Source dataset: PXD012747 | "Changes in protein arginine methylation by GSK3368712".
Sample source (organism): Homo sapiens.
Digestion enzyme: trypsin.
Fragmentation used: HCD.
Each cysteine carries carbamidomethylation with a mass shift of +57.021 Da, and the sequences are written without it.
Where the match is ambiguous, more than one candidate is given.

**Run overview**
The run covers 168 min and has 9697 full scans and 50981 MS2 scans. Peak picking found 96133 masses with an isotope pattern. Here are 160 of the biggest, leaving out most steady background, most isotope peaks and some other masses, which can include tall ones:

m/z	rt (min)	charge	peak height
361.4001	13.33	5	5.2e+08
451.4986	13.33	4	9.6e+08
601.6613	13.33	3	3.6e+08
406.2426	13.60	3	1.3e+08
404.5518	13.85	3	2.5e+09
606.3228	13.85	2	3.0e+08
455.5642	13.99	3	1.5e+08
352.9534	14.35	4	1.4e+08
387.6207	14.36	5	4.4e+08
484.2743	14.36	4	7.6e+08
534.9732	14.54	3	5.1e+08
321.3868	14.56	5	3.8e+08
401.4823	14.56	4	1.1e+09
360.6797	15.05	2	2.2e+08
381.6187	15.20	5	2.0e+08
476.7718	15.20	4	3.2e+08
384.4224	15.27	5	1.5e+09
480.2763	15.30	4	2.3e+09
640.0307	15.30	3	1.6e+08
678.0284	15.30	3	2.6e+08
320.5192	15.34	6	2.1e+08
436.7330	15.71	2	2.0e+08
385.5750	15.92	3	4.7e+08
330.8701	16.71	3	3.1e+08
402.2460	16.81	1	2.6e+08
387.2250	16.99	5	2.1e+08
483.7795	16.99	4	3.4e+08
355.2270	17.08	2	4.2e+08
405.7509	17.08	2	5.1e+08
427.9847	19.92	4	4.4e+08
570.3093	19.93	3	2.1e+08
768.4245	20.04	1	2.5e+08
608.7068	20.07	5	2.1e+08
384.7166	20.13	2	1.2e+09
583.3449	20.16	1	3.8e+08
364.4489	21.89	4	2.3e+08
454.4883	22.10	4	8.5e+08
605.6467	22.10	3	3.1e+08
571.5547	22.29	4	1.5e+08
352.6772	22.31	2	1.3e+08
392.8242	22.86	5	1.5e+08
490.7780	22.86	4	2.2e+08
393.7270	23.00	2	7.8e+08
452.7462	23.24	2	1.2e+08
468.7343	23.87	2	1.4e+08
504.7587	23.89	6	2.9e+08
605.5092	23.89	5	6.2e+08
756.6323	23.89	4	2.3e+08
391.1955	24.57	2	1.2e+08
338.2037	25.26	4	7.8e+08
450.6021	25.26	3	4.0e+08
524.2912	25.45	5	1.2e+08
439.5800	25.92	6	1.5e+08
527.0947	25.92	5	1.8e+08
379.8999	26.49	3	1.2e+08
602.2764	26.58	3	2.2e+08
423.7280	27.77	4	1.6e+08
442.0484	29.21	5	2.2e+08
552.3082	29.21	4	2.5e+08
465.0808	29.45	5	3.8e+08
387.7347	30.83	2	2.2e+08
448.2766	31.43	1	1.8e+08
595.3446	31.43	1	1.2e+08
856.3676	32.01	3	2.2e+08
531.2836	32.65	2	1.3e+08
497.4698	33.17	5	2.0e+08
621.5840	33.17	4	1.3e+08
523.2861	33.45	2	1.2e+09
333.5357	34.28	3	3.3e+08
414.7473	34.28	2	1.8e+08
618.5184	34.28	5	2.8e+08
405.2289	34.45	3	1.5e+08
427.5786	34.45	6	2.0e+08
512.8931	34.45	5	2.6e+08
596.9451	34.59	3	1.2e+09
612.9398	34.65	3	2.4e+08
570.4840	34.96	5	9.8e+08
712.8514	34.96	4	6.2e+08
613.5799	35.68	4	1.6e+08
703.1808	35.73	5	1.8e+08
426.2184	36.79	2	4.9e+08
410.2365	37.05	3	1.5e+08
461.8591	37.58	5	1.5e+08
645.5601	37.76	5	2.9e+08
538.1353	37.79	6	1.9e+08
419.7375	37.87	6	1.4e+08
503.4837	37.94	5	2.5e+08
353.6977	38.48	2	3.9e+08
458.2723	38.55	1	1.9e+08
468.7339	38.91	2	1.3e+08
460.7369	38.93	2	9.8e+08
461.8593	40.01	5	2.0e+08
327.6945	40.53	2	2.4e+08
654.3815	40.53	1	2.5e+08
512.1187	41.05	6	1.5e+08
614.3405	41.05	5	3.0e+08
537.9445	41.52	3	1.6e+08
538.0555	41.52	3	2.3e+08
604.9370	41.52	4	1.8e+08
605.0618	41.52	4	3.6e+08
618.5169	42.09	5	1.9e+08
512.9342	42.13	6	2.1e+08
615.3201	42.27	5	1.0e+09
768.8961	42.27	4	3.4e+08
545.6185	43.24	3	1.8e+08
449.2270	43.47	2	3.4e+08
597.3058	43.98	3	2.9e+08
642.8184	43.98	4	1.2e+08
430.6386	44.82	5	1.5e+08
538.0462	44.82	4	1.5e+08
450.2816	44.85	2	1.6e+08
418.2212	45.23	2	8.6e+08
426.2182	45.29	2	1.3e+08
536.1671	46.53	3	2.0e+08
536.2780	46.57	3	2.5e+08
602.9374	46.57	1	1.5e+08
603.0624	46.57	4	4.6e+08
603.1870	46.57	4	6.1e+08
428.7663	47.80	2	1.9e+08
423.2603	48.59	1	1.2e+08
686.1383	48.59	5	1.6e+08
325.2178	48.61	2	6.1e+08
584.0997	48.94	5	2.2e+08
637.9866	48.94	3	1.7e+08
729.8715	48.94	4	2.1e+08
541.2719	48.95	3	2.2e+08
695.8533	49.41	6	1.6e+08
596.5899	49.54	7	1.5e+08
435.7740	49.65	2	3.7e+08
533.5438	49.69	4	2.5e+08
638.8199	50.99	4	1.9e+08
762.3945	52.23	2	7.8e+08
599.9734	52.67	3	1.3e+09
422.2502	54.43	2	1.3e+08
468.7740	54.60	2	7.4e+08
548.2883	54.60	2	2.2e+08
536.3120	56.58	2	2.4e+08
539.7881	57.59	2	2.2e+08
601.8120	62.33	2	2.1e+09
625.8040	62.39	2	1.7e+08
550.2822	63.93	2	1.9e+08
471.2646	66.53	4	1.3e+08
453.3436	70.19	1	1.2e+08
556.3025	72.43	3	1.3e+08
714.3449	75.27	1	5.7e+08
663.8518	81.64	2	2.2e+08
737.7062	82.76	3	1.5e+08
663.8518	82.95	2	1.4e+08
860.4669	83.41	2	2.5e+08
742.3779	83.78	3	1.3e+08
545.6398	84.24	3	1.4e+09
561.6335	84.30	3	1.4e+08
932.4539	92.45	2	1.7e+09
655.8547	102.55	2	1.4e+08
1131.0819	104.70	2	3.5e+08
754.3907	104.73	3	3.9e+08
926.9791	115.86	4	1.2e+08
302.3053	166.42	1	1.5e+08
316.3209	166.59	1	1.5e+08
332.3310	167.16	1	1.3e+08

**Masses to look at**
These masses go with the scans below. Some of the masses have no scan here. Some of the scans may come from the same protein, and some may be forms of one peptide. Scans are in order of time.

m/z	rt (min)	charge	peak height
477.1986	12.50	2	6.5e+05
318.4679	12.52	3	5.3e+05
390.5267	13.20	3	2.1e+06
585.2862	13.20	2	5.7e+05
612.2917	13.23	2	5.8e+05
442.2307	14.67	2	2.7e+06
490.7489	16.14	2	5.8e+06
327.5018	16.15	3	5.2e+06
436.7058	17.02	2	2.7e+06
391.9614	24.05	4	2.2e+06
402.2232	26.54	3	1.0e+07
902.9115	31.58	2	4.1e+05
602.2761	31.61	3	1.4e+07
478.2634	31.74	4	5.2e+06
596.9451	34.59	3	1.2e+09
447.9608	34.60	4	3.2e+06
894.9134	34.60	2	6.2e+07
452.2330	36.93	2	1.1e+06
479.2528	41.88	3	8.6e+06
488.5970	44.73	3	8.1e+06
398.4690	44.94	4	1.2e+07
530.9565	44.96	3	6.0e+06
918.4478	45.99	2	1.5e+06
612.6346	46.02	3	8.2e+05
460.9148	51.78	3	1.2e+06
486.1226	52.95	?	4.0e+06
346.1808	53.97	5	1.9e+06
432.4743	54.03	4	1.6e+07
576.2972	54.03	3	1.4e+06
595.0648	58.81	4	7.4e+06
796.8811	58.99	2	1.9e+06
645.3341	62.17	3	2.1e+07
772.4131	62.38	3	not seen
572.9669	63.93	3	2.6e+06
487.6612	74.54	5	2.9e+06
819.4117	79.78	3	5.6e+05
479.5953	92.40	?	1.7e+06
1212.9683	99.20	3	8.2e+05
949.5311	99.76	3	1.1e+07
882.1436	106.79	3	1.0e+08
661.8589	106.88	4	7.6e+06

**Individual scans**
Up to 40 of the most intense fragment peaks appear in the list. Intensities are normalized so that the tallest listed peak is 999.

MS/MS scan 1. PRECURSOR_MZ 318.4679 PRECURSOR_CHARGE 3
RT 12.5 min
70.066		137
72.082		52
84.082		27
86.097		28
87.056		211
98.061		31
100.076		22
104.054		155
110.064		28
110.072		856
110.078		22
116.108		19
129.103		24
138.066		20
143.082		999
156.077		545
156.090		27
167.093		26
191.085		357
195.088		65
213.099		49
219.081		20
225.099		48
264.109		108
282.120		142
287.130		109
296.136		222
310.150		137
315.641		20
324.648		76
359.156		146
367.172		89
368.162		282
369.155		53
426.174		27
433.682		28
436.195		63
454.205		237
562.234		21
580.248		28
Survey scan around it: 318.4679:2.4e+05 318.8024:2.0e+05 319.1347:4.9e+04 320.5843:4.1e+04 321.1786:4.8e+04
Explained peaks:
ion	m/z
y1 +H	156.08
y2 +G	213.10
y3 +P	310.15
y4 +G	367.17
y5 +S	454.21
y6²⁺ +H	296.14
y7²⁺ +G	324.65
y8²⁺ +S	368.16
y9²⁺ +M	433.68
b2 +SM	219.08
y1-H2O	138.07
y2-H2O	195.09
y5-H2O	436.20
y6-H2O²⁺	287.13
y7-H2O²⁺	315.64
y8-H2O²⁺	359.16
a2	191.09
internal HS	225.10
internal SGH-H2O	264.11
internal SGH	282.12
internal SGHS	369.16
immonium P	70.07
immonium M	104.05
immonium H	110.07
Sequences that fit:
- SMSGHSGPGH, probability 99%
Protein: Scaffold attachment factor B1 (SAFB, Q15424)

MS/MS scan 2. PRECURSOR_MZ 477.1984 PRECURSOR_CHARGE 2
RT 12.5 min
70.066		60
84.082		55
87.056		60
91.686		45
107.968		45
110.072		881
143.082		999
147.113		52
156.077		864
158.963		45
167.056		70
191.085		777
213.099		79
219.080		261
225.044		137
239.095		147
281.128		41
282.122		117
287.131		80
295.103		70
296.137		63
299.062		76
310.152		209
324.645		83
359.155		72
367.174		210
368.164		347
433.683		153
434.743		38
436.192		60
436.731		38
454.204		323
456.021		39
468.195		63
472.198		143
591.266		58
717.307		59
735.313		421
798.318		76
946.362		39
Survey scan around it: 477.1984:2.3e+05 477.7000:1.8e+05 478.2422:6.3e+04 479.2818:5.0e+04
The same neutral mass as scan 1, in a different charge state and at about the same time. Shared peaks include scan 1's y2, y3, y4, y5, y6²⁺, y7²⁺, y8²⁺ and y9²⁺.
Explained peaks:
ion	m/z
y1 +H	156.08
y2 +G	213.10
y3 +P	310.15
y4 +G	367.17
y5 +S	454.20
y6 +H	591.27
y6²⁺	296.14
y7²⁺ +G	324.65
y8 +S	735.31
y8²⁺	368.16
y9²⁺ +M	433.68
b2 +SM	219.08
b9	798.32
y5-H2O	436.19
y6-H2O²⁺	287.13
y8-H2O	717.31
y8-H2O²⁺	359.16
a2	191.09
precursor-H2O²⁺	468.20
internal SGH	282.12
immonium P	70.07
immonium H	110.07
Sequences that fit:
- SMSGHSGPGH, probability 99%
Protein: Scaffold attachment factor B1 (SAFB, Q15424)

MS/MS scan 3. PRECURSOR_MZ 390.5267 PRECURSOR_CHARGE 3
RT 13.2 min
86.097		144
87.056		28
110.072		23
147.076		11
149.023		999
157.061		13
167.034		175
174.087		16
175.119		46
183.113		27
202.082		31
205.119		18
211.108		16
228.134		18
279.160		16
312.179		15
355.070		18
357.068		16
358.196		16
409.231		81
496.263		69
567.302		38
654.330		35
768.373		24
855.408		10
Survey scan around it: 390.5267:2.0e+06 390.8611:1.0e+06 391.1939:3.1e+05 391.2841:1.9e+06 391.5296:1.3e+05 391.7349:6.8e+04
Explained peaks:
ion	m/z
y1 +R	175.12
y2 +H	312.18
y3 +P	409.23
y3²⁺	205.12
y4 +S	496.26
y5 +A	567.30
y6 +S	654.33
y7 +N	768.37
y8 +S	855.41
b2 +LN	228.13
b2-NH3	211.11
immonium L/I	86.10
immonium N	87.06
immonium H	110.07
Sequences that fit:
- LNSSNSASPHR, probability 99%
Protein: E3 SUMO-protein ligase RanBP2 (RANBP2, P49792)

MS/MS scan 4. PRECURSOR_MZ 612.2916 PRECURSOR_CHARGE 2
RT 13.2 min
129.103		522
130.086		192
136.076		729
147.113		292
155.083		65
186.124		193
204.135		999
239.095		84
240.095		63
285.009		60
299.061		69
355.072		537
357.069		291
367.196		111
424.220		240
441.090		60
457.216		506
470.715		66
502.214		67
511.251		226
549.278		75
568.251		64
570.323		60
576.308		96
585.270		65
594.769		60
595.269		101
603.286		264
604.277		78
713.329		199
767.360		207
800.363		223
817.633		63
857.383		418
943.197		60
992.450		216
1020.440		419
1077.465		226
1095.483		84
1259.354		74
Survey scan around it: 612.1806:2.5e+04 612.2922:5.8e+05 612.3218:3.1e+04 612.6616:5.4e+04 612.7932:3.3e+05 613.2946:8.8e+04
Explained peaks:
ion	m/z
y1 +K	147.11
y2 +G	204.14
y5 +SYM	585.27
y9	1095.48
b9	1077.47
y1-H2O	129.10
y1-NH3	130.09
y2-H2O	186.12
b8-NH3²⁺	502.21
precursor-H2O²⁺	603.29
immonium Y	136.08
Sequences that fit:
- KEAYFSYMGK, probability 75%
Protein: Histone H2B.N (H2BN1, P0DW85), if the peptide is right

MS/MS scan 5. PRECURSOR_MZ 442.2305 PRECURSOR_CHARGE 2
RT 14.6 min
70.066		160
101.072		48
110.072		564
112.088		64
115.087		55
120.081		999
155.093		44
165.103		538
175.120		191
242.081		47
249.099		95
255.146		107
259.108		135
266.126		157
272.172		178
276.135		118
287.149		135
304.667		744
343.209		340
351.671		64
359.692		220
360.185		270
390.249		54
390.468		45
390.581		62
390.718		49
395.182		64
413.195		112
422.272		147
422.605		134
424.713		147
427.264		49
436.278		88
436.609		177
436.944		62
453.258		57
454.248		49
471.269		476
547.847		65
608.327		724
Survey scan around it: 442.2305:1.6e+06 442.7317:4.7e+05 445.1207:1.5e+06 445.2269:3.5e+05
Explained peaks:
ion	m/z
y1 +R	175.12
y2 +P	272.17
y3 +A	343.21
y4 +Q	471.27
y5 +H	608.33
y5²⁺	304.67
b2 +FQ	276.14
b3 +H	413.20
y2-NH3	255.15
y4-H2O	453.26
y6-NH3²⁺	360.19
b2-NH3	259.11
b3-H2O	395.18
internal QH	266.13
immonium P	70.07
immonium Q	101.07
immonium H	110.07
immonium R-NH3	112.09
immonium F	120.08
Sequences that fit:
- FQHQAPR, probability 99%
Protein: pre-mRNA 3' end processing protein WDR33 (WDR33, Q9C0J8)

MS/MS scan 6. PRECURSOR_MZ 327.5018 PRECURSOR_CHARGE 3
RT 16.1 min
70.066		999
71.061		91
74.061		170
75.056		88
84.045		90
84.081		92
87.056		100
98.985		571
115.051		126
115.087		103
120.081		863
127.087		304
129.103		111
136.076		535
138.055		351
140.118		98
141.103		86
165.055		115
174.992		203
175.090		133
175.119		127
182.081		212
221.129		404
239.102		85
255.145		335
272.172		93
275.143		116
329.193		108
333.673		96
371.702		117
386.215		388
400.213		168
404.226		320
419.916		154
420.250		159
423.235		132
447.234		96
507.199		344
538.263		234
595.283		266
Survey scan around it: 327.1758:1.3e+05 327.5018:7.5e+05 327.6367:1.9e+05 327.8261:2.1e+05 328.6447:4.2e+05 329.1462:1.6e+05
Explained peaks:
ion	m/z
y5	595.28
y8²⁺ +R(+28.03)GG	447.23
b2 +SR(+28.03)	272.17
b3 +G	329.19
b4 +G	386.22
b5²⁺ +Y	275.14
b2-NH3	255.15
immonium Y	136.08
Sequences that fit:
- SR(+28.03)GGYGGDR(+28.03), probability 90%
Protein: TATA-binding protein-associated factor 2N (TAF15, Q92804)

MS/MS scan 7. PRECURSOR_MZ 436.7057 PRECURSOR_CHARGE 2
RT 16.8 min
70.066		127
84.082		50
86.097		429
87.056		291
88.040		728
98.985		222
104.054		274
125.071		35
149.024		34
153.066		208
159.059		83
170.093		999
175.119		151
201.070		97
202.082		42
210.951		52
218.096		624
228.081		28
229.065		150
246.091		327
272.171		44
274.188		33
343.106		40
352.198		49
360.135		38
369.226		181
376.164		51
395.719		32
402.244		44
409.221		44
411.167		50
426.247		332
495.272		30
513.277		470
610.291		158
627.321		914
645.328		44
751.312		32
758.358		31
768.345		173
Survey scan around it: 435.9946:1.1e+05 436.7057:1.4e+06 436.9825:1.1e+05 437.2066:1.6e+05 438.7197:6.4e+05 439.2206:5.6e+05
Explained peaks:
ion	m/z
y1 +R	175.12
y2 +P	272.17
y3 +P	369.23
y4 +G	426.25
y5 +S	513.28
y6 +N	627.32
y7 +M	758.36
b2 +NM	246.09
b3 +N	360.14
y3-NH3	352.20
y4-NH3	409.22
y5-H2O	495.27
y6-NH3	610.29
b2-H2O	228.08
b2-NH3	229.07
b3-NH3	343.11
a1	87.06
a2	218.10
internal NS	202.08
immonium P	70.07
immonium M	104.05
Sequences that fit:
- NMNSGPPR, probability 99%
Protein: pre-mRNA 3' end processing protein WDR33 (WDR33, Q9C0J8)

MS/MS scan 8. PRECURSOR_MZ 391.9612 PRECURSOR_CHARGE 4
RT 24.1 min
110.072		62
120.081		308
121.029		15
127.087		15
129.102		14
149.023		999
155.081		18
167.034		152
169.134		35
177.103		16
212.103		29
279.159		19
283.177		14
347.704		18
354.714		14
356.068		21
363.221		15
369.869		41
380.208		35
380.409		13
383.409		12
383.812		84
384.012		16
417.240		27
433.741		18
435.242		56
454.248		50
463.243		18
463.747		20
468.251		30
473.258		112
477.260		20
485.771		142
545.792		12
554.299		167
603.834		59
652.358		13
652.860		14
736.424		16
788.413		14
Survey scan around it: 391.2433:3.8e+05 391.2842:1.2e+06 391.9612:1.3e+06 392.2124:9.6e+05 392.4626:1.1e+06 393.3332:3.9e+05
Explained peaks:
ion	m/z
y6²⁺	417.24
y7²⁺ +H	485.77
y8²⁺ +H	554.30
y8³⁺	369.87
y9²⁺ +V	603.83
y10²⁺ +P	652.36
y10³⁺	435.24
y11³⁺ +G	454.25
y12³⁺ +G	473.26
y7-NH3²⁺	477.26
y8-NH3²⁺	545.79
a2	177.10
internal GGP	212.10
immonium H	110.07
immonium F	120.08
y10²⁺ iso1	652.86
Sequences that fit:
- FGGPVHHQAQR(+28.03)FR, probability 75%
- FGGPVHHQAQRFR(+28.03), probability 5%
The site of the modification is ambiguous.
Protein: ELAV-like protein 1 (ELAVL1, Q15717)

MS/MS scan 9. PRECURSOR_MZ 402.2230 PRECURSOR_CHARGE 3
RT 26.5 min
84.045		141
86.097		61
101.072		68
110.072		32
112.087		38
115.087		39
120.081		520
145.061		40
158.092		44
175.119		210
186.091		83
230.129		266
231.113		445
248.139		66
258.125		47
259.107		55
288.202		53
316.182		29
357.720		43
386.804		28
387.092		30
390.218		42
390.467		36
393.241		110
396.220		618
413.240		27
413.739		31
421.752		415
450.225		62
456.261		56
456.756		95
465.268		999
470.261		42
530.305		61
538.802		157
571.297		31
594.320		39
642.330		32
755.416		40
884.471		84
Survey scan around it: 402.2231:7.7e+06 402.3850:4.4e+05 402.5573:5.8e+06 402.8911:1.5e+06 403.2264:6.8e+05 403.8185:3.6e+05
Explained peaks:
ion	m/z
y1 +R	175.12
y2 +L	288.20
y4 +NQ	530.31
y5²⁺ +R(+28.03)	357.72
y6²⁺ +A	393.24
y7²⁺ +G	421.75
y8²⁺ +S	465.27
y9²⁺ +F	538.80
y1-NH3	158.09
y7-NH3²⁺	413.24
y8-H2O²⁺	456.26
y8-NH3²⁺	456.76
b2-H2O	258.13
b2-NH3	259.11
b8-H2O²⁺	450.23
a1	101.07
a2	248.14
precursor-H2O³⁺	396.22
internal SG	145.06
immonium Q-NH3	84.05
immonium L/I	86.10
immonium R-NH3	112.09
immonium F	120.08
Sequences that fit:
- QFSGAR(+28.03)NQLR, probability 90%
Protein: Y-box-binding protein 3 (YBX3, P16989)

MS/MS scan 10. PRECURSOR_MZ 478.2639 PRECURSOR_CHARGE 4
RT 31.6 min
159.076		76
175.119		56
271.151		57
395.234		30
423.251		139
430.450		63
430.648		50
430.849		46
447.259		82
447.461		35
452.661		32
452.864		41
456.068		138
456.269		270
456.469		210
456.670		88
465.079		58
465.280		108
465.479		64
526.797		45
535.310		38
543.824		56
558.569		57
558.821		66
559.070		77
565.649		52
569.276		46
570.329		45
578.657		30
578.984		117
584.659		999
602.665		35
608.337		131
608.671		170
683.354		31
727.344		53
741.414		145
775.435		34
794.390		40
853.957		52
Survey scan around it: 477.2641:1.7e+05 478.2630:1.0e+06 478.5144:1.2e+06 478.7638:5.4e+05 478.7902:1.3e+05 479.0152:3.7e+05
Explained peaks:
ion	m/z
y1 +R	175.12
y8²⁺	423.25
y10²⁺ +QL	543.82
y11³⁺ +P	395.23
y15²⁺	741.41
y17³⁺ +GR	565.65
y18³⁺ +G	584.66
y19³⁺ +A	608.34
b2 +SA	159.08
b9	727.34
y10-NH3²⁺	535.31
internal GGR	271.15
y19³⁺ iso1	608.67
Sequences that fit:
- SAGGRPGSGPQLGTGR(+28.03)GTLR, probability 35%
Protein: PDZ domain-containing protein GIPC1 (GIPC1, O14908), if the peptide is right

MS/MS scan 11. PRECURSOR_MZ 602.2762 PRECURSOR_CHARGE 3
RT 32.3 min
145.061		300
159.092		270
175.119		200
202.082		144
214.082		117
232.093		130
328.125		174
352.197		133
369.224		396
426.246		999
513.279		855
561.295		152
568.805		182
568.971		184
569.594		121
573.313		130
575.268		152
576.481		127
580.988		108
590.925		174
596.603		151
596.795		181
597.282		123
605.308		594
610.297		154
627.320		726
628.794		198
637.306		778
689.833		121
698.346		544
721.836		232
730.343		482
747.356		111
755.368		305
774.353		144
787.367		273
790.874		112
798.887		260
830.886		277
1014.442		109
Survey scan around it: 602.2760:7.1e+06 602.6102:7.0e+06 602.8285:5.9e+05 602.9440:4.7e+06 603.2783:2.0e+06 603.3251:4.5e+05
Relative to scan 7, this peptide measures about 932.41 Da heavier. Shared peaks include scan 7's y1, y3, y4, y5 and y6.
Explained peaks:
ion	m/z
y1 +R	175.12
y3 +PP	369.22
y4 +G	426.25
y5 +S	513.28
y6 +N	627.32
y7 +M(+15.99)	774.35
y12²⁺	637.31
y13²⁺ +W	730.34
y14²⁺ +N	787.37
y15²⁺ +S	830.89
b2 +SG	145.06
b3 +S	232.09
y3-NH3	352.20
y6-NH3	610.30
y12-CH4SO²⁺	605.31
y12-NH3²⁺	628.79
y13-CH4SO²⁺	698.35
y13-NH3²⁺	721.84
y14-CH4SO²⁺	755.37
y15-CH4SO²⁺	798.89
b3-H2O	214.08
b4-H2O	328.13
b10-NH3	1014.44
precursor-NH3³⁺	596.60
internal SN	202.08
immonium W	159.09
Sequences that fit:
- SGSNWGR(+28.03)GSNM(+15.99)NSGPPR, probability 85%
Protein: pre-mRNA 3' end processing protein WDR33 (WDR33, Q9C0J8)

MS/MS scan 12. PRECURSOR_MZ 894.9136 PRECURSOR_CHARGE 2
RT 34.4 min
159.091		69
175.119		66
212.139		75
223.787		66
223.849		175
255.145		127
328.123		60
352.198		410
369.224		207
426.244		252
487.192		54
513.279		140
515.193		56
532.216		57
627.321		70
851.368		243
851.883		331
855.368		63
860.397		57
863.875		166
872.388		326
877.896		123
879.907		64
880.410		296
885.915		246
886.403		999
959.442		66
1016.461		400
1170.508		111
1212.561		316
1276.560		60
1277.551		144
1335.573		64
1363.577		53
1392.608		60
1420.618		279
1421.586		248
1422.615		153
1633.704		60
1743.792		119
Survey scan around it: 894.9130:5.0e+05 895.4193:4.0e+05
Relative to scan 11, this peptide measures about 15.99 Da lighter. Recurring here: that scan's y1, y3, y4, y5 and y6.
Explained peaks:
ion	m/z
y1 +R	175.12
y3 +PP	369.22
y4 +G	426.24
y5 +S	513.28
y6 +N	627.32
y8 +NM	872.39
y9 +S	959.44
y10 +G	1016.46
b5	532.22
b12	1276.56
b13 +S	1363.58
b14 +G	1420.62
y2-NH3	255.15
y3-NH3	352.20
y8-NH3	855.37
b4-H2O	328.12
b5-NH3	515.19
a14	1392.61
precursor-H2O²⁺	885.92
precursor-NH3²⁺	886.40
immonium W	159.09
Sequences that fit:
- SGSNWGR(+28.03)GSNMNSGPPR, probability 85%
Protein: pre-mRNA 3' end processing protein WDR33 (WDR33, Q9C0J8)

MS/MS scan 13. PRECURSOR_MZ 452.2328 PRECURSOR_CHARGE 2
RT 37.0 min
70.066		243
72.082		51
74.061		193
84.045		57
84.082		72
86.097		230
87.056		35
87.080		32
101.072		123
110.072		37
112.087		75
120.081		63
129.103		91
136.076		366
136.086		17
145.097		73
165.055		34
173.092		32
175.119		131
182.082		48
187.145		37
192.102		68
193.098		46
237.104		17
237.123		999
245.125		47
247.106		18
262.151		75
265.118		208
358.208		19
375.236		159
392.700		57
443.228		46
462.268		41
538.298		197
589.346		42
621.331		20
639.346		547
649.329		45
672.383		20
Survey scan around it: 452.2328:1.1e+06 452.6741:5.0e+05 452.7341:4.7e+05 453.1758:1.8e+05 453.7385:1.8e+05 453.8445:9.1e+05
Explained peaks:
ion	m/z
y1 +R	175.12
y2 +S	262.15
y3 +I	375.24
y4 +Y	538.30
y5 +T	639.35
b2 +TY	265.12
y2-NH3	245.13
y3-NH3	358.21
y5-H2O	621.33
y6-H2O²⁺	392.70
b2-H2O	247.11
a1	74.06
a2	237.12
precursor-H2O²⁺	443.23
immonium L/I	86.10
immonium R-NH3	112.09
immonium Y	136.08
Sequences that fit:
- TYTYISR, probability 99%
Protein: F-box/WD repeat-containing protein 1A (BTRC, Q9Y297) (or a close relative)

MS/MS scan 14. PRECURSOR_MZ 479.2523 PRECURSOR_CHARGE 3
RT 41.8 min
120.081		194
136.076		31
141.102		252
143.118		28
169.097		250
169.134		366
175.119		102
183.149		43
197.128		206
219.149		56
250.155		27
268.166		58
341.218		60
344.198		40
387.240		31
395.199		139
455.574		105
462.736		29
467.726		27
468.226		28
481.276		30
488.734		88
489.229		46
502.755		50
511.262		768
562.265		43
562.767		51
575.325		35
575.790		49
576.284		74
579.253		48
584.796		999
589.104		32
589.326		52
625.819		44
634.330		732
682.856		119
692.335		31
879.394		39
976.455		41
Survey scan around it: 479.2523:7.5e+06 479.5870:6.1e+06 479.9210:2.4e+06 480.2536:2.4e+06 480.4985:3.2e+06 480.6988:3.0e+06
Explained peaks:
ion	m/z
y1 +R	175.12
y8²⁺	462.74
y9²⁺ +P	511.26
y10²⁺ +F	584.80
y11²⁺ +V	634.33
y12²⁺ +P	682.86
y12³⁺	455.57
b2 +AP	169.10
b3 +V	268.17
y10-H2O²⁺	575.79
y10-NH3²⁺	576.28
y11-NH3²⁺	625.82
b3-H2O	250.16
a2	141.10
internal PV-CO	169.13
internal PV	197.13
internal PVF	344.20
immonium F	120.08
immonium Y	136.08
Sequences that fit:
- APVFPGR(+28.03)GSYSNR, probability 80%
Protein: Heterogeneous nuclear ribonucleoprotein U (HNRNPU, Q00839), if the peptide is right

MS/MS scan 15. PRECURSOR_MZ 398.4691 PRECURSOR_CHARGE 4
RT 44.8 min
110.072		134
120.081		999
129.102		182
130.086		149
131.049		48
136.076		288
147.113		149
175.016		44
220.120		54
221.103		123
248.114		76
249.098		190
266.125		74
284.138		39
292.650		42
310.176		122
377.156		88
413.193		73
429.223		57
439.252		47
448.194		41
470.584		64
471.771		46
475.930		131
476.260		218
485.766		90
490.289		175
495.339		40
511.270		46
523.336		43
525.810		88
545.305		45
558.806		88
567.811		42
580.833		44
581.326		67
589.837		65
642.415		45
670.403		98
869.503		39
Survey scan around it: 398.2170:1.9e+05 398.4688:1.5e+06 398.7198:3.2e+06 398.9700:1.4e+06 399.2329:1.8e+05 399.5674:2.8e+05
Explained peaks:
ion	m/z
y1 +K	147.11
y2 +Y	310.18
y7²⁺	490.29
y8²⁺ +A	525.81
y9²⁺ +Q	589.84
y10³⁺ +H	439.25
b3 +FQH	413.19
b8²⁺	511.27
b9²⁺ +L	567.81
y1-H2O	129.10
y1-NH3	130.09
y9-NH3²⁺	581.33
b9-H2O²⁺	558.81
internal QH	266.13
internal PR(+28.03)QL	523.34
internal PR(+28.03)QLF	670.40
immonium H	110.07
immonium F	120.08
immonium Y	136.08
Sequences that fit:
- FQHQAPR(+28.03)QLFYK, probability 85%
Protein: pre-mRNA 3' end processing protein WDR33 (WDR33, Q9C0J8)

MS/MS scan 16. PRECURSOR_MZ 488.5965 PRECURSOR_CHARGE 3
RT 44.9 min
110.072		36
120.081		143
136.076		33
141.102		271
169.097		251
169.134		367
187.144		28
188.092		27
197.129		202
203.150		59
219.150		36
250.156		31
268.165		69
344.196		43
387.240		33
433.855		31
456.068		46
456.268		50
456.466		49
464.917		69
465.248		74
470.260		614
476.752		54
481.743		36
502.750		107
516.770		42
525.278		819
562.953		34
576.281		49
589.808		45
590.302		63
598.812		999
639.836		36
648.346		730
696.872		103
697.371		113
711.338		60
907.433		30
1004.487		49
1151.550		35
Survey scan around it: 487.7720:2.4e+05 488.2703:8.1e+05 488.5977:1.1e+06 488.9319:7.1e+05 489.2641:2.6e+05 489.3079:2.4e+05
Explained peaks:
ion	m/z
y1 +R(+28.03)	203.15
y6	711.34
y8²⁺ +GR(+28.03)	476.75
y9²⁺ +P	525.28
y10²⁺ +F	598.81
y11²⁺ +V	648.35
y12²⁺ +P	696.87
y12³⁺	464.92
b2 +AP	169.10
b3 +V	268.17
y10-H2O²⁺	589.81
y10-NH3²⁺	590.30
y11-NH3²⁺	639.84
b3-H2O	250.16
a2	141.10
internal PV-CO	169.13
internal PV	197.13
internal PVF	344.20
immonium F	120.08
immonium Y	136.08
y12³⁺ iso1	465.25
y12²⁺ iso1	697.37
Sequences that fit:
- APVFPGR(+28.03)GSYSNR(+28.03), probability 85%
Protein: Heterogeneous nuclear ribonucleoprotein U (HNRNPU, Q00839)

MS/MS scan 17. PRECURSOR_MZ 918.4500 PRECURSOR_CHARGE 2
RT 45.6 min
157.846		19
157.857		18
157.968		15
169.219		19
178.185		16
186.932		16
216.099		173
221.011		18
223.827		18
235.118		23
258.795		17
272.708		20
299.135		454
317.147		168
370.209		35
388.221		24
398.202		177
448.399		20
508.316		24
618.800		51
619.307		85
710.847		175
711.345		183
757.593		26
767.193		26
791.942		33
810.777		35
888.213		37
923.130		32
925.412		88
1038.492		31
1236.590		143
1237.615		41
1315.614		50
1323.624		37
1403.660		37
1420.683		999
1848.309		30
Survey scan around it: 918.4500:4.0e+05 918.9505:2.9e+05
Explained peaks:
ion	m/z
y8	925.41
y9 +I	1038.49
y11 +PT	1236.59
y11²⁺	618.80
y12 +S	1323.62
y13 +P	1420.68
y13²⁺	710.85
b2 +SQ	216.10
b3 +T	317.15
y13-NH3	1403.66
b3-H2O	299.14
b4-H2O	398.20
y13²⁺ iso1	711.35
Sequences that fit:
- SQTVPSPTINNSGQYSR, probability 90%
Protein: Chromodomain-helicase-DNA-binding protein 7 (CHD7, Q9P2D1)

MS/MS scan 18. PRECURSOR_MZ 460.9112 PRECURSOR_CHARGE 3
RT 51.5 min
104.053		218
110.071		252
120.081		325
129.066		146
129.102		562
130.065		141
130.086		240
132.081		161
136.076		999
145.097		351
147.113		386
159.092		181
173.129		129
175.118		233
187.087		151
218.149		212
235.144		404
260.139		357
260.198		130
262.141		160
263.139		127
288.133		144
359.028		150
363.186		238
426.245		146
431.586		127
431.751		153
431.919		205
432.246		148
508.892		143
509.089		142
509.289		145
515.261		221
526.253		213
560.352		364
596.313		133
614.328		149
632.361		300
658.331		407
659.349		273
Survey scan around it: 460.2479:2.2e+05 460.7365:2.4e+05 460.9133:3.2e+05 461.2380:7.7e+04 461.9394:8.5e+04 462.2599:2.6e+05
Explained peaks:
ion	m/z
y1 +K	147.11
y2 +D	262.14
y3 +T	363.19
y4 +Y	526.25
b5	515.26
y1-H2O	129.10
y1-NH3	130.09
immonium M	104.05
immonium Y	136.08
Sequences that fit:
- TGKPMINLYTDK, probability 90%
Protein: TATA-binding protein-associated factor 2N (TAF15, Q92804)

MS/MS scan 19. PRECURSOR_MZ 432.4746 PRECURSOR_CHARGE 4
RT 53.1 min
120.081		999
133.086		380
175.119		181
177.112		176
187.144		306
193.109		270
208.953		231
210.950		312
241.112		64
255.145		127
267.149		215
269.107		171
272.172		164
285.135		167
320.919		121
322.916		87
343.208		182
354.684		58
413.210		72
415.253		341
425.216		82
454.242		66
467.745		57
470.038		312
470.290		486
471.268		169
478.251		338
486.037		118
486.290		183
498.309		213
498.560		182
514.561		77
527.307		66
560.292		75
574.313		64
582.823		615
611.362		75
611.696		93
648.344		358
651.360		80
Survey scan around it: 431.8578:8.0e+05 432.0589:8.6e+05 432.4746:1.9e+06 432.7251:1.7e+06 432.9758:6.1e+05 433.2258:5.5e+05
Relative to scan 5, this peptide measures about 843.42 Da heavier. Recurring here: that scan's y1, y2, y3 and y4.
Explained peaks:
ion	m/z
y1 +R	175.12
y2 +P	272.17
y3 +A	343.21
y4 +Q	471.27
y9²⁺	582.82
y10²⁺ +M	648.34
y11³⁺ +H	478.25
y2-NH3	255.15
y4-NH3	454.24
y9-NH3²⁺	574.31
a2	267.15
internal HM-CO	241.11
internal HM	269.11
internal FH	285.14
immonium F	120.08
Sequences that fit:
- FFHMPR(+28.03)FQHQAPR, probability 85%
Protein: pre-mRNA 3' end processing protein WDR33 (WDR33, Q9C0J8)

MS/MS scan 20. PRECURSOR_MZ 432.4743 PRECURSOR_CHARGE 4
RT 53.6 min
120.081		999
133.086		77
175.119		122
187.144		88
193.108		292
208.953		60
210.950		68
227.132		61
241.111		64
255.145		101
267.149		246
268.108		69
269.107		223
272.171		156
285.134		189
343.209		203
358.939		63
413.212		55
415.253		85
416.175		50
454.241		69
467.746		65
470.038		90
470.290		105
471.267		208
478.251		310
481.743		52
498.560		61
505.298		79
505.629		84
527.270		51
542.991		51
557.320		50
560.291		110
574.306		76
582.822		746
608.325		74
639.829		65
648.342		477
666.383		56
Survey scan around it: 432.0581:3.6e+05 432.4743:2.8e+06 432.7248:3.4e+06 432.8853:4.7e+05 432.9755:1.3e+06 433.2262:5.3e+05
Same precursor as scan 19. Recurring here: that scan's y1, y2, y3, y4, y9²⁺, y10²⁺ and y11³⁺.
Explained peaks:
ion	m/z
y1 +R	175.12
y2 +P	272.17
y3 +A	343.21
y4 +Q	471.27
y5 +H	608.33
y9²⁺	582.82
y10²⁺ +M	648.34
y11³⁺ +H	478.25
y11⁴⁺	358.94
y12³⁺ +F	527.27
y2-NH3	255.15
y4-NH3	454.24
y9-NH3²⁺	574.31
y10-NH3²⁺	639.83
a2	267.15
internal HM-CO	241.11
internal HM	269.11
internal FH	285.13
internal FHM	416.18
internal PR(+28.03)FQ	557.32
immonium F	120.08
Sequences that fit:
- FFHMPR(+28.03)FQHQAPR, probability 85%
Protein: pre-mRNA 3' end processing protein WDR33 (WDR33, Q9C0J8)

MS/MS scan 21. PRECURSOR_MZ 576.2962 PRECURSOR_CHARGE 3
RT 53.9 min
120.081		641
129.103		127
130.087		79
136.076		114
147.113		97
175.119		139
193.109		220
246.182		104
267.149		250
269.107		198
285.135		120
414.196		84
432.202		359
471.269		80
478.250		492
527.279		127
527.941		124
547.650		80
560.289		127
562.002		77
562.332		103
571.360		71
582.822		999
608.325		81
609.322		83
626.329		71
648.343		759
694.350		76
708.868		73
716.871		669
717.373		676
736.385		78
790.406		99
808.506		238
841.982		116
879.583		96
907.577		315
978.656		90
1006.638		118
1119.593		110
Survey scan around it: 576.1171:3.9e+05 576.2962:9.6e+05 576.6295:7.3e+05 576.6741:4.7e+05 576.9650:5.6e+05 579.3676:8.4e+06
The same neutral mass as scan 20, in a different charge state and at about the same time. The peaks in common include that scan's y1, y4, y5, y9²⁺, y10²⁺ and y11³⁺.
Explained peaks:
ion	m/z
y1 +R	175.12
y4 +QAP	471.27
y5 +H	608.33
y6 +Q	736.39
y9²⁺ +PR(+28.03)F	582.82
y10²⁺ +M	648.34
y11²⁺ +H	716.87
y11³⁺	478.25
y12²⁺ +F	790.41
b3 +FFH	432.20
b3-H2O	414.20
a2	267.15
internal HM	269.11
internal FH	285.14
immonium F	120.08
y11²⁺ iso1	717.37
Sequences that fit:
- FFHMPR(+28.03)FQHQAPR, probability 85%
Protein: pre-mRNA 3' end processing protein WDR33 (WDR33, Q9C0J8)

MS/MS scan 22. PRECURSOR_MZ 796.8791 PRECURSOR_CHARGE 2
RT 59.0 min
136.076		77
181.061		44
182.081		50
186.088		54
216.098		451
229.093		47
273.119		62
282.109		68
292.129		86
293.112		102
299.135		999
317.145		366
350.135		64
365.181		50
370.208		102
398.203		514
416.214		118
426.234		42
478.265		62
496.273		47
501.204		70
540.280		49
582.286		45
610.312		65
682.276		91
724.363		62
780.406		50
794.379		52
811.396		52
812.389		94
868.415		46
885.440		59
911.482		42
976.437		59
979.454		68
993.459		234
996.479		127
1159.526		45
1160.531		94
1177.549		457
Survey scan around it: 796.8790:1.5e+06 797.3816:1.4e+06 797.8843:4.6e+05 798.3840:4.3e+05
Relative to scan 17, the neutral mass is about 243.14 Da lighter. The peaks in common include scan 17's b2 and b3. Moved by the same mass: that scan's y8 to 682.28 (y6 here), y11 to 993.46 (y9 here), y13 to 1177.55 (y11 here).
Explained peaks:
ion	m/z
y1 +Y	182.08
y6	682.28
y9 +PTI	993.46
y11 +PS	1177.55
b2 +SQ	216.10
b3 +T	317.15
b4 +V	416.21
b9	911.48
y2-H2O	292.13
y2-NH3	293.11
y3-NH3	350.14
y9-NH3	976.44
y11-NH3	1160.53
b3-H2O	299.14
b4-H2O	398.20
b6-H2O	582.29
internal GQ	186.09
internal NN	229.09
internal SGQ	273.12
internal QTVP	426.23
internal PSPTI	496.27
internal PTINN	540.28
immonium Y	136.08
Sequences that fit:
- SQTVPSPTINNSGQY, probability 90%
Protein: Chromodomain-helicase-DNA-binding protein 7 (CHD7, Q9P2D1)

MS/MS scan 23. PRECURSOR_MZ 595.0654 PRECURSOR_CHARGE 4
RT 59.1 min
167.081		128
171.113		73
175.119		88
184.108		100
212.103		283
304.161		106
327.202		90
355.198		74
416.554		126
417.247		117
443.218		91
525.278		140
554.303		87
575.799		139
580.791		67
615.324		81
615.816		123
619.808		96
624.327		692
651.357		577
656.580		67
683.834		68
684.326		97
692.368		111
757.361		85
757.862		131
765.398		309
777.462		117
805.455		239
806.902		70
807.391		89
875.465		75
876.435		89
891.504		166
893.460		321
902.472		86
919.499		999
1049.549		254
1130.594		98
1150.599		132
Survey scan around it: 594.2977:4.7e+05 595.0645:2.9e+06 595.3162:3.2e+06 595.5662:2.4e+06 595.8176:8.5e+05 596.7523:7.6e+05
Explained peaks:
ion	m/z
y1 +R	175.12
y2 +E	304.16
y3 +I	417.25
y4 +H	554.30
y5 +P	651.36
y6 +N	765.40
y7 +Q	893.46
y9 +GV	1049.55
y9²⁺	525.28
y10 +T	1150.60
y10²⁺	575.80
y11²⁺ +P	624.33
y11³⁺	416.55
b6	692.37
b7 +L	805.46
b8 +N	919.50
b10 +PN	1130.59
y7-NH3	876.44
y11-H2O²⁺	615.32
y11-NH3²⁺	615.82
b8-NH3	902.47
a7	777.46
a8	891.50
internal NP-CO	184.11
internal NP	212.10
internal PTGV	355.20
Sequences that fit:
- STAR(+28.03)FTLNPNPTGVQNPHIER, probability 80%
Protein: Dual specificity mitogen-activated protein kinase kinase 4 (MAP2K4, P45985), if the peptide is right

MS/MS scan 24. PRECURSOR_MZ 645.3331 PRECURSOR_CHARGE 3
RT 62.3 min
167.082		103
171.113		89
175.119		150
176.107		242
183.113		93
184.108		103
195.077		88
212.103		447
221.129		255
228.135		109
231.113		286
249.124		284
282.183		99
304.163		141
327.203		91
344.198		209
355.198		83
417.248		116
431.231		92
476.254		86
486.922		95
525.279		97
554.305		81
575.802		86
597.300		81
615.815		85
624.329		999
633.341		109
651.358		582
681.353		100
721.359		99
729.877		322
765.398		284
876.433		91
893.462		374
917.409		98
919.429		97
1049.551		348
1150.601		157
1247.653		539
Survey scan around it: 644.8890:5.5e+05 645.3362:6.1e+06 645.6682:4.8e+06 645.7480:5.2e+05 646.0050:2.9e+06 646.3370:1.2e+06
Explained peaks:
ion	m/z
y1 +R	175.12
y2 +E	304.16
y3 +I	417.25
y4 +H	554.31
y5 +P	651.36
y6 +N	765.40
y7 +Q	893.46
y9 +GV	1049.55
y9²⁺	525.28
y10 +T	1150.60
y10²⁺	575.80
y11 +P	1247.65
y11²⁺	624.33
y12²⁺ +N	681.35
y13²⁺ +P	729.88
b2 +FT	249.12
b4 +LN	476.25
y7-NH3	876.43
y11-NH3²⁺	615.82
y13-NH3²⁺	721.36
b2-H2O	231.11
b3-H2O	344.20
a2	221.13
internal NP-CO	184.11
internal NP	212.10
internal LN	228.14
internal PTGV	355.20
internal PTGVQN	597.30
Sequences that fit:
- FTLNPNPTGVQNPHIER, probability 99%
Protein: Dual specificity mitogen-activated protein kinase kinase 4 (MAP2K4, P45985)

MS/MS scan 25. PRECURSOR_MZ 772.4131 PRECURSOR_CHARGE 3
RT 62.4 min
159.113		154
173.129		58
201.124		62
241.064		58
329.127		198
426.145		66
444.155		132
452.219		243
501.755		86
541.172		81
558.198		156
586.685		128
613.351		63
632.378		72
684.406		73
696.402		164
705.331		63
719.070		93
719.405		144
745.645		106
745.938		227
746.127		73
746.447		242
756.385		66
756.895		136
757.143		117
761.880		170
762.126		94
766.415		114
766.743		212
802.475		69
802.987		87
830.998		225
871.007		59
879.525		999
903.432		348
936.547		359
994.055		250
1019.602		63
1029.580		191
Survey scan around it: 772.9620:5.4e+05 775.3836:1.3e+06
Explained peaks:
ion	m/z
y6	684.41
y11²⁺	632.38
y12²⁺ +Q	696.40
y13²⁺ +V	745.94
y14²⁺ +L	802.48
y15²⁺ +G	831.00
y16²⁺ +P	879.53
y17²⁺ +N	936.55
y18²⁺ +D	994.06
y19²⁺ +A	1029.58
y20³⁺ +P	719.07
b3 +CPA	329.13
b4 +D	444.16
b5 +N	558.20
y16-NH3²⁺	871.01
b4-H2O	426.15
b5-NH3	541.17
precursor-H2O³⁺	766.42
precursor-NH3³⁺	766.74
y20³⁺ iso1	719.41
Sequences that fit:
- CPADNPGLVQAQPR(+28.03)VPLTPTR, probability 70%
Protein: Tensin-3 (TNS3, Q68CZ2), if the peptide is right

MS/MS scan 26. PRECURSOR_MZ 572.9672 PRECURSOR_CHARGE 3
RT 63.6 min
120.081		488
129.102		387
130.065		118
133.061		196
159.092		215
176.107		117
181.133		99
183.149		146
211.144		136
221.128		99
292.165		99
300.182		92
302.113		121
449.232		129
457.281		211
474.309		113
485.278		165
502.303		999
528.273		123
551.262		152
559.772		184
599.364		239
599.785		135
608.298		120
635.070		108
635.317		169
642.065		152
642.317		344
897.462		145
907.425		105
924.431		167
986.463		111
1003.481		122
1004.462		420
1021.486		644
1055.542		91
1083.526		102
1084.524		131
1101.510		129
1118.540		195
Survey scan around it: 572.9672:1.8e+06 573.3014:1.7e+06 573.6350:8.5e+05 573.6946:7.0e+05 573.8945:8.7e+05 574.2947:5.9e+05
Explained peaks:
ion	m/z
y1 +N	133.06
y7	924.43
y8 +P	1021.49
y9 +P	1118.54
y9²⁺	559.77
y10²⁺ +P	608.30
b2 +KY	292.17
b4 +PL	502.30
b5²⁺ +P	300.18
y2-NH3	302.11
y8-H2O	1003.48
y8-NH3	1004.46
y9-NH3	1101.51
y9-NH3²⁺	551.26
y10-NH3²⁺	599.79
b4-NH3	485.28
a4	474.31
internal PL-CO	183.15
internal PL	211.14
immonium W	159.09
Sequences that fit:
- KYPLPPPSGR(+28.03)YNWN, probability 35%
Protein: 5'-3' exoribonuclease 2 (XRN2, Q9H0D6), if the peptide is right

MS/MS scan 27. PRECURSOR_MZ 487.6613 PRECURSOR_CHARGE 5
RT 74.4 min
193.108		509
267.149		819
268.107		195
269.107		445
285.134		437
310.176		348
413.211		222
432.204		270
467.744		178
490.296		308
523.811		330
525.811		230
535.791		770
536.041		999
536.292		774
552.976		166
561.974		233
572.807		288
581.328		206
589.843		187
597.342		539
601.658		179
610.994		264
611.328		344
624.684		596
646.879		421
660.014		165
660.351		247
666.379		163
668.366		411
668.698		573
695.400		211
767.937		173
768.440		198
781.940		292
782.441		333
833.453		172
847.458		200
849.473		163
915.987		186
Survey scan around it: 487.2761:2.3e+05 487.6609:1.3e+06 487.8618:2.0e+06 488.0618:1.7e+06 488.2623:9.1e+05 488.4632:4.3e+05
Explained peaks:
ion	m/z
y2 +YK	310.18
y7²⁺	490.30
y8²⁺ +A	525.81
y9²⁺ +Q	589.84
y14³⁺	624.68
y15³⁺ +M	668.37
b3 +FFH	432.20
b15³⁺	660.01
y9-NH3²⁺	581.33
a2	267.15
b15³⁺ iso1	660.35
y15³⁺ iso1	668.70
Sequences that fit:
- FFHMPR(+28.03)FQHQAPR(+28.03)QLFYK, probability 35%
Protein: pre-mRNA 3' end processing protein WDR33 (WDR33, Q9C0J8), if the peptide is right

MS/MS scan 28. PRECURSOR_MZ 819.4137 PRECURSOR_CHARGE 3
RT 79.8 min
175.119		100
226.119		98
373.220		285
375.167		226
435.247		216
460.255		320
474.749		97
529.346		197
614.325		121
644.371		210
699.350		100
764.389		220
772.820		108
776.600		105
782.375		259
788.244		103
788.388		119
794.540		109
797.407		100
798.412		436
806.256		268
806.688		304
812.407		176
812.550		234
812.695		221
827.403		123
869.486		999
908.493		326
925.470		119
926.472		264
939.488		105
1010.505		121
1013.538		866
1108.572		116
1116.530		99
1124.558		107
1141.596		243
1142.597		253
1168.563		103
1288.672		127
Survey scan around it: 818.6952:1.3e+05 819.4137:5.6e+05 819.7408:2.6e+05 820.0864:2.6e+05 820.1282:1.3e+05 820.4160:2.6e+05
Explained peaks:
ion	m/z
y1 +R	175.12
y5	529.35
y6 +D	644.37
y8 +PQ	869.49
y8²⁺	435.25
y10 +GS	1013.54
y11 +Q	1141.60
y12 +F	1288.67
b3 +NPY	375.17
b6 +PVQ	699.35
b7 +Q	827.40
b8 +V	926.47
b10 +NQ	1168.56
y9-NH3	939.49
y11-NH3	1124.56
internal PQ	226.12
y11 iso1	1142.60
Sequences that fit:
- NPYPVQQVNQFQGSPQDIAAVR, probability 99%
Protein: Mastermind-like protein 3 (MAML3, Q96JK9)

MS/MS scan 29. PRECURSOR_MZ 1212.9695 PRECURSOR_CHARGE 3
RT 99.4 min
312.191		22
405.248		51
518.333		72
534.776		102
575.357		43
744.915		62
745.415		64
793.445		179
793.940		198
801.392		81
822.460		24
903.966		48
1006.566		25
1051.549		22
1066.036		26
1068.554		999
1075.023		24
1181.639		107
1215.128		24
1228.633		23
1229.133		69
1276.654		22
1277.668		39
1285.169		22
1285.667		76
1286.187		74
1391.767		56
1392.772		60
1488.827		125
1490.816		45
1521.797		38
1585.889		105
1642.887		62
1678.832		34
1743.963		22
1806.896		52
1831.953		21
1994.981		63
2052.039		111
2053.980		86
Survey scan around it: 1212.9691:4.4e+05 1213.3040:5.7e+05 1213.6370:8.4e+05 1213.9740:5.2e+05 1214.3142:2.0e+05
Explained peaks:
ion	m/z
y8	801.39
y11 +PGL	1068.55
y11²⁺	534.78
y12 +I	1181.64
y14 +PL	1391.77
y15 +P	1488.83
y15²⁺	744.92
y16 +P	1585.89
y16²⁺	793.45
y17 +G	1642.89
y18 +T	1743.96
b3 +TPL	312.19
b10	1006.57
b16	1678.83
b17 +Q	1806.90
b17²⁺	903.97
b19 +ST	1994.98
b20 +G	2052.04
b21²⁺ +P	1075.02
b24²⁺ +PPL	1228.63
b25²⁺ +I	1285.17
y11-NH3	1051.55
b21-H2O²⁺	1066.04
b25-NH3²⁺	1276.65
internal PPPL	405.25
internal PPPLI	518.33
internal PPLIPG	575.36
y15²⁺ iso1	745.42
y16²⁺ iso1	793.94
y14 iso1	1392.77
Sequences that fit:
- TPLLGDGPR(+28.03)APFNQEGQSTGPPPLIPGLGQQGAQGR, probability 35%
Protein: pre-mRNA 3' end processing protein WDR33 (WDR33, Q9C0J8), if the peptide is right

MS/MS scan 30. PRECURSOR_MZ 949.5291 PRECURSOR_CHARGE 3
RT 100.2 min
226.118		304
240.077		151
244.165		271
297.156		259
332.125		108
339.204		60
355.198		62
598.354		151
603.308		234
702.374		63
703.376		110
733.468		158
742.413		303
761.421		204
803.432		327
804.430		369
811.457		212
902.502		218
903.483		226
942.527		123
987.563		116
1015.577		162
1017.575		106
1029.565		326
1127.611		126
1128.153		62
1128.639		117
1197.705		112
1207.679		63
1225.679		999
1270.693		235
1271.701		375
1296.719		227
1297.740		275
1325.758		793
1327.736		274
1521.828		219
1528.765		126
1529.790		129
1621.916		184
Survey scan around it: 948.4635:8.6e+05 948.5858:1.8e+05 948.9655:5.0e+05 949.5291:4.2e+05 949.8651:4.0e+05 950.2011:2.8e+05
Explained peaks:
ion	m/z
y2 +PK	244.17
y6	598.35
y8 +GS	742.41
y10 +SI	942.53
y11 +S	1029.57
y12 +V	1128.64
y13 +P	1225.68
y14 +A	1296.72
y16 +PQ	1521.83
y16²⁺	761.42
b9	987.56
b11 +PL	1197.71
b12 +Q	1325.76
b15 +PQA	1621.92
b15²⁺	811.46
y13-H2O	1207.68
internal QP	226.12
internal PQA	297.16
internal PLQ	339.20
internal APVS	355.20
internal PR(+28.03)IPLQ	733.47
Sequences that fit:
- TSSGLFPR(+28.03)IPLQPQAPVSSIGSPVGTPK, probability 30%
Protein: Homologous recombination OB-fold protein (HROB, Q8N3J3), if the peptide is right

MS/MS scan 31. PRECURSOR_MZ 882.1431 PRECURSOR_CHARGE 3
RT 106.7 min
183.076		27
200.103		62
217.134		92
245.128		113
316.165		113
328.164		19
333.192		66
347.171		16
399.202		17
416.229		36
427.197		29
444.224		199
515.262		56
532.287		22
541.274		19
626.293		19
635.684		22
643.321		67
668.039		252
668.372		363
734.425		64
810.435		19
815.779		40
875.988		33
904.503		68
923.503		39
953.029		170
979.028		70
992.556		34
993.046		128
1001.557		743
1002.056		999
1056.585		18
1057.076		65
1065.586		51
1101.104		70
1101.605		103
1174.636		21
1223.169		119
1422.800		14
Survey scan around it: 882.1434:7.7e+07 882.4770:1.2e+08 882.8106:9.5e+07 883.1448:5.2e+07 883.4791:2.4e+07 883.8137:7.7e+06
Explained peaks:
ion	m/z
y13²⁺	734.43
y15²⁺ +PW	875.99
y16²⁺ +G	904.50
y17²⁺ +P	953.03
y18²⁺ +P	1001.56
y19²⁺ +Q	1065.59
y20²⁺ +A	1101.10
y21²⁺ +F	1174.64
y22²⁺ +P	1223.17
y22³⁺	815.78
b2 +AQ	200.10
b4 +PF	444.22
b5 +A	515.26
b6 +Q	643.32
y18-H2O²⁺	992.56
y18-NH3²⁺	993.05
y19-H2O²⁺	1056.59
y19-NH3²⁺	1057.08
b2-NH3	183.08
b4-NH3	427.20
b6-NH3	626.29
a4	416.23
internal PF-CO	217.13
internal PF	245.13
internal PFA	316.17
internal FAQ	347.17
internal PFAQP	541.27
y18²⁺ iso1	1002.06
y20²⁺ iso1	1101.61
Sequences that fit:
- AQPFAQPPGPWPLSSPGPR(+28.03)LVFNR, probability 30%
Protein: MAPK regulated corepressor interacting protein 2 (MCRIP2, Q9BUT9), if the peptide is right

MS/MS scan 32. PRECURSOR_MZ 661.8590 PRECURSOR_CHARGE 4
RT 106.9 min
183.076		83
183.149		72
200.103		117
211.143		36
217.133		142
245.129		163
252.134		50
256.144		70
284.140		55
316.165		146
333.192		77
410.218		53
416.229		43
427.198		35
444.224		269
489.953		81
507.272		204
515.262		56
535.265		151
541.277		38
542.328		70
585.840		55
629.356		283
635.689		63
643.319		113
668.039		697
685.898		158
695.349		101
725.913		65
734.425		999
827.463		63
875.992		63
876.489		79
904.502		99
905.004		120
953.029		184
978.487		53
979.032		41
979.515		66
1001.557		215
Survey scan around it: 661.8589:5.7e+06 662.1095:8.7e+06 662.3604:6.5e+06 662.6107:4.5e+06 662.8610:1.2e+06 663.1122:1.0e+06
Explained peaks:
ion	m/z
y9²⁺	542.33
y10²⁺ +S	585.84
y11²⁺ +S	629.36
y12²⁺ +L	685.90
y13²⁺ +P	734.43
y13³⁺	489.95
y14²⁺ +W	827.46
y15²⁺ +P	875.99
y16²⁺ +G	904.50
y17²⁺ +P	953.03
y17³⁺	635.69
y18²⁺ +P	1001.56
y18³⁺	668.04
b2 +AQ	200.10
b4 +PF	444.22
b5 +A	515.26
b6 +Q	643.32
y13-NH3²⁺	725.91
b2-NH3	183.08
b4-NH3	427.20
a4	416.23
internal PL-CO	183.15
internal PL	211.14
internal PF-CO	217.13
internal PF	245.13
internal PPG	252.13
internal PW-CO	256.14
internal PW	284.14
internal PFA	316.17
internal PPGPW	535.27
internal PFAQP	541.28
y15²⁺ iso1	876.49
y16²⁺ iso1	905.00
Sequences that fit:
- AQPFAQPPGPWPLSSPGPR(+28.03)LVFNR, probability 70%
- AQPFAQPPGPWPLSSPGPRLVFNR(+28.03), probability 5%
The site of the modification is ambiguous.
Protein: MAPK regulated corepressor interacting protein 2 (MCRIP2, Q9BUT9), if the peptide is right

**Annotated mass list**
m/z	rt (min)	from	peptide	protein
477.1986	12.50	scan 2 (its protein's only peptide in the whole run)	SMSGHSGPGH	SAFB (rests on one peptide)
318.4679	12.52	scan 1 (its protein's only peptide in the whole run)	SMSGHSGPGH	SAFB (rests on one peptide)
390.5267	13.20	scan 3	LNSSNSASPHR	RANBP2
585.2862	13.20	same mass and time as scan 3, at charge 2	LNSSNSASPHR	RANBP2
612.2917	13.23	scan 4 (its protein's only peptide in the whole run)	KEAYFSYMGK (uncertain)	H2BN1, if the peptide is right (rests on one peptide)
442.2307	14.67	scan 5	FQHQAPR	WDR33
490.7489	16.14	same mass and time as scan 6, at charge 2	SR(+28.03)GGYGGDR(+28.03)	TAF15
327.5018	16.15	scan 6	SR(+28.03)GGYGGDR(+28.03)	TAF15
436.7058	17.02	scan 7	NMNSGPPR	WDR33
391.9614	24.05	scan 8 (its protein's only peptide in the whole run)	FGGPVHHQAQR(+28.03)FR (site uncertain)	ELAVL1 (rests on one peptide)
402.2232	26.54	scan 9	QFSGAR(+28.03)NQLR	YBX3
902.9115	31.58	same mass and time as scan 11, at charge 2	SGSNWGR(+28.03)GSNM(+15.99)NSGPPR	WDR33
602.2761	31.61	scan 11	SGSNWGR(+28.03)GSNM(+15.99)NSGPPR	WDR33
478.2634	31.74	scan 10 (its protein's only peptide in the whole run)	SAGGRPGSGPQLGTGR(+28.03)GTLR (only a guess)	GIPC1, if the peptide is right (rests on one peptide)
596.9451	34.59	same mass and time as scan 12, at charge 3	SGSNWGR(+28.03)GSNMNSGPPR	WDR33
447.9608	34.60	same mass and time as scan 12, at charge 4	SGSNWGR(+28.03)GSNMNSGPPR	WDR33
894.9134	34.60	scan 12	SGSNWGR(+28.03)GSNMNSGPPR	WDR33
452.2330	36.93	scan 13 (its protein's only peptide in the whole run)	TYTYISR	BTRC (or a close relative) (rests on one peptide)
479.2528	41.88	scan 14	APVFPGR(+28.03)GSYSNR (uncertain)	HNRNPU, if the peptide is right
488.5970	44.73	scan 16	APVFPGR(+28.03)GSYSNR(+28.03)	HNRNPU
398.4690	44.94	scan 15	FQHQAPR(+28.03)QLFYK	WDR33
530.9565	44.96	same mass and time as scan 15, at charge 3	FQHQAPR(+28.03)QLFYK	WDR33
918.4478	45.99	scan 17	SQTVPSPTINNSGQYSR	CHD7
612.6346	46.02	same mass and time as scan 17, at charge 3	SQTVPSPTINNSGQYSR	CHD7
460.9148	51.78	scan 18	TGKPMINLYTDK	TAF15
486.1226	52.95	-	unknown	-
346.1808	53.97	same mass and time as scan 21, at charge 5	FFHMPR(+28.03)FQHQAPR	WDR33
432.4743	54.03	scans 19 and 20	FFHMPR(+28.03)FQHQAPR	WDR33
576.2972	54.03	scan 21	FFHMPR(+28.03)FQHQAPR	WDR33
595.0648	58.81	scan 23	STAR(+28.03)FTLNPNPTGVQNPHIER (uncertain)	MAP2K4, if the peptide is right
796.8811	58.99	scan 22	SQTVPSPTINNSGQY	CHD7
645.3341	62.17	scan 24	FTLNPNPTGVQNPHIER	MAP2K4
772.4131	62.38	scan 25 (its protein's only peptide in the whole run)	CPADNPGLVQAQPR(+28.03)VPLTPTR (uncertain)	TNS3, if the peptide is right (rests on one peptide)
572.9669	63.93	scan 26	KYPLPPPSGR(+28.03)YNWN (only a guess)	XRN2, if the peptide is right
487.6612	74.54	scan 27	FFHMPR(+28.03)FQHQAPR(+28.03)QLFYK (only a guess)	WDR33, if the peptide is right
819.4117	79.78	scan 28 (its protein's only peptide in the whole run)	NPYPVQQVNQFQGSPQDIAAVR	MAML3 (rests on one peptide)
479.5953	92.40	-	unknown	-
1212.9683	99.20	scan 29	TPLLGDGPR(+28.03)APFNQEGQSTGPPPLIPGLGQQGAQGR (only a guess)	WDR33, if the peptide is right
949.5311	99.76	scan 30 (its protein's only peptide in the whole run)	TSSGLFPR(+28.03)IPLQPQAPVSSIGSPVGTPK (only a guess)	HROB, if the peptide is right (rests on one peptide)
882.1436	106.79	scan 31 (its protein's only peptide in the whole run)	AQPFAQPPGPWPLSSPGPR(+28.03)LVFNR (only a guess)	MCRIP2, if the peptide is right (rests on one peptide)
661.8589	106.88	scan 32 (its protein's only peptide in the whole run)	AQPFAQPPGPWPLSSPGPR(+28.03)LVFNR (uncertain)	MCRIP2, if the peptide is right (rests on one peptide)

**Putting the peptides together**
- Scans 5, 7, 11, 12, 15, 19, 20 and 21: 5 peptides of pre-mRNA 3' end processing protein WDR33 (WDR33, Q9C0J8). These scans cover residues 11-28 and 1309-1325 of its 1336 residues. Scans 27 and 29 may belong here too.
- Scans 6 and 18: 2 peptides of TATA-binding protein-associated factor 2N (TAF15, Q92804). These scans cover residues 266-277 and 527-535 of its 592 residues.
- Scans 17 and 22: 2 peptides of Chromodomain-helicase-DNA-binding protein 7 (CHD7, Q9P2D1). These scans cover residues 296-312 of its 2997 residues.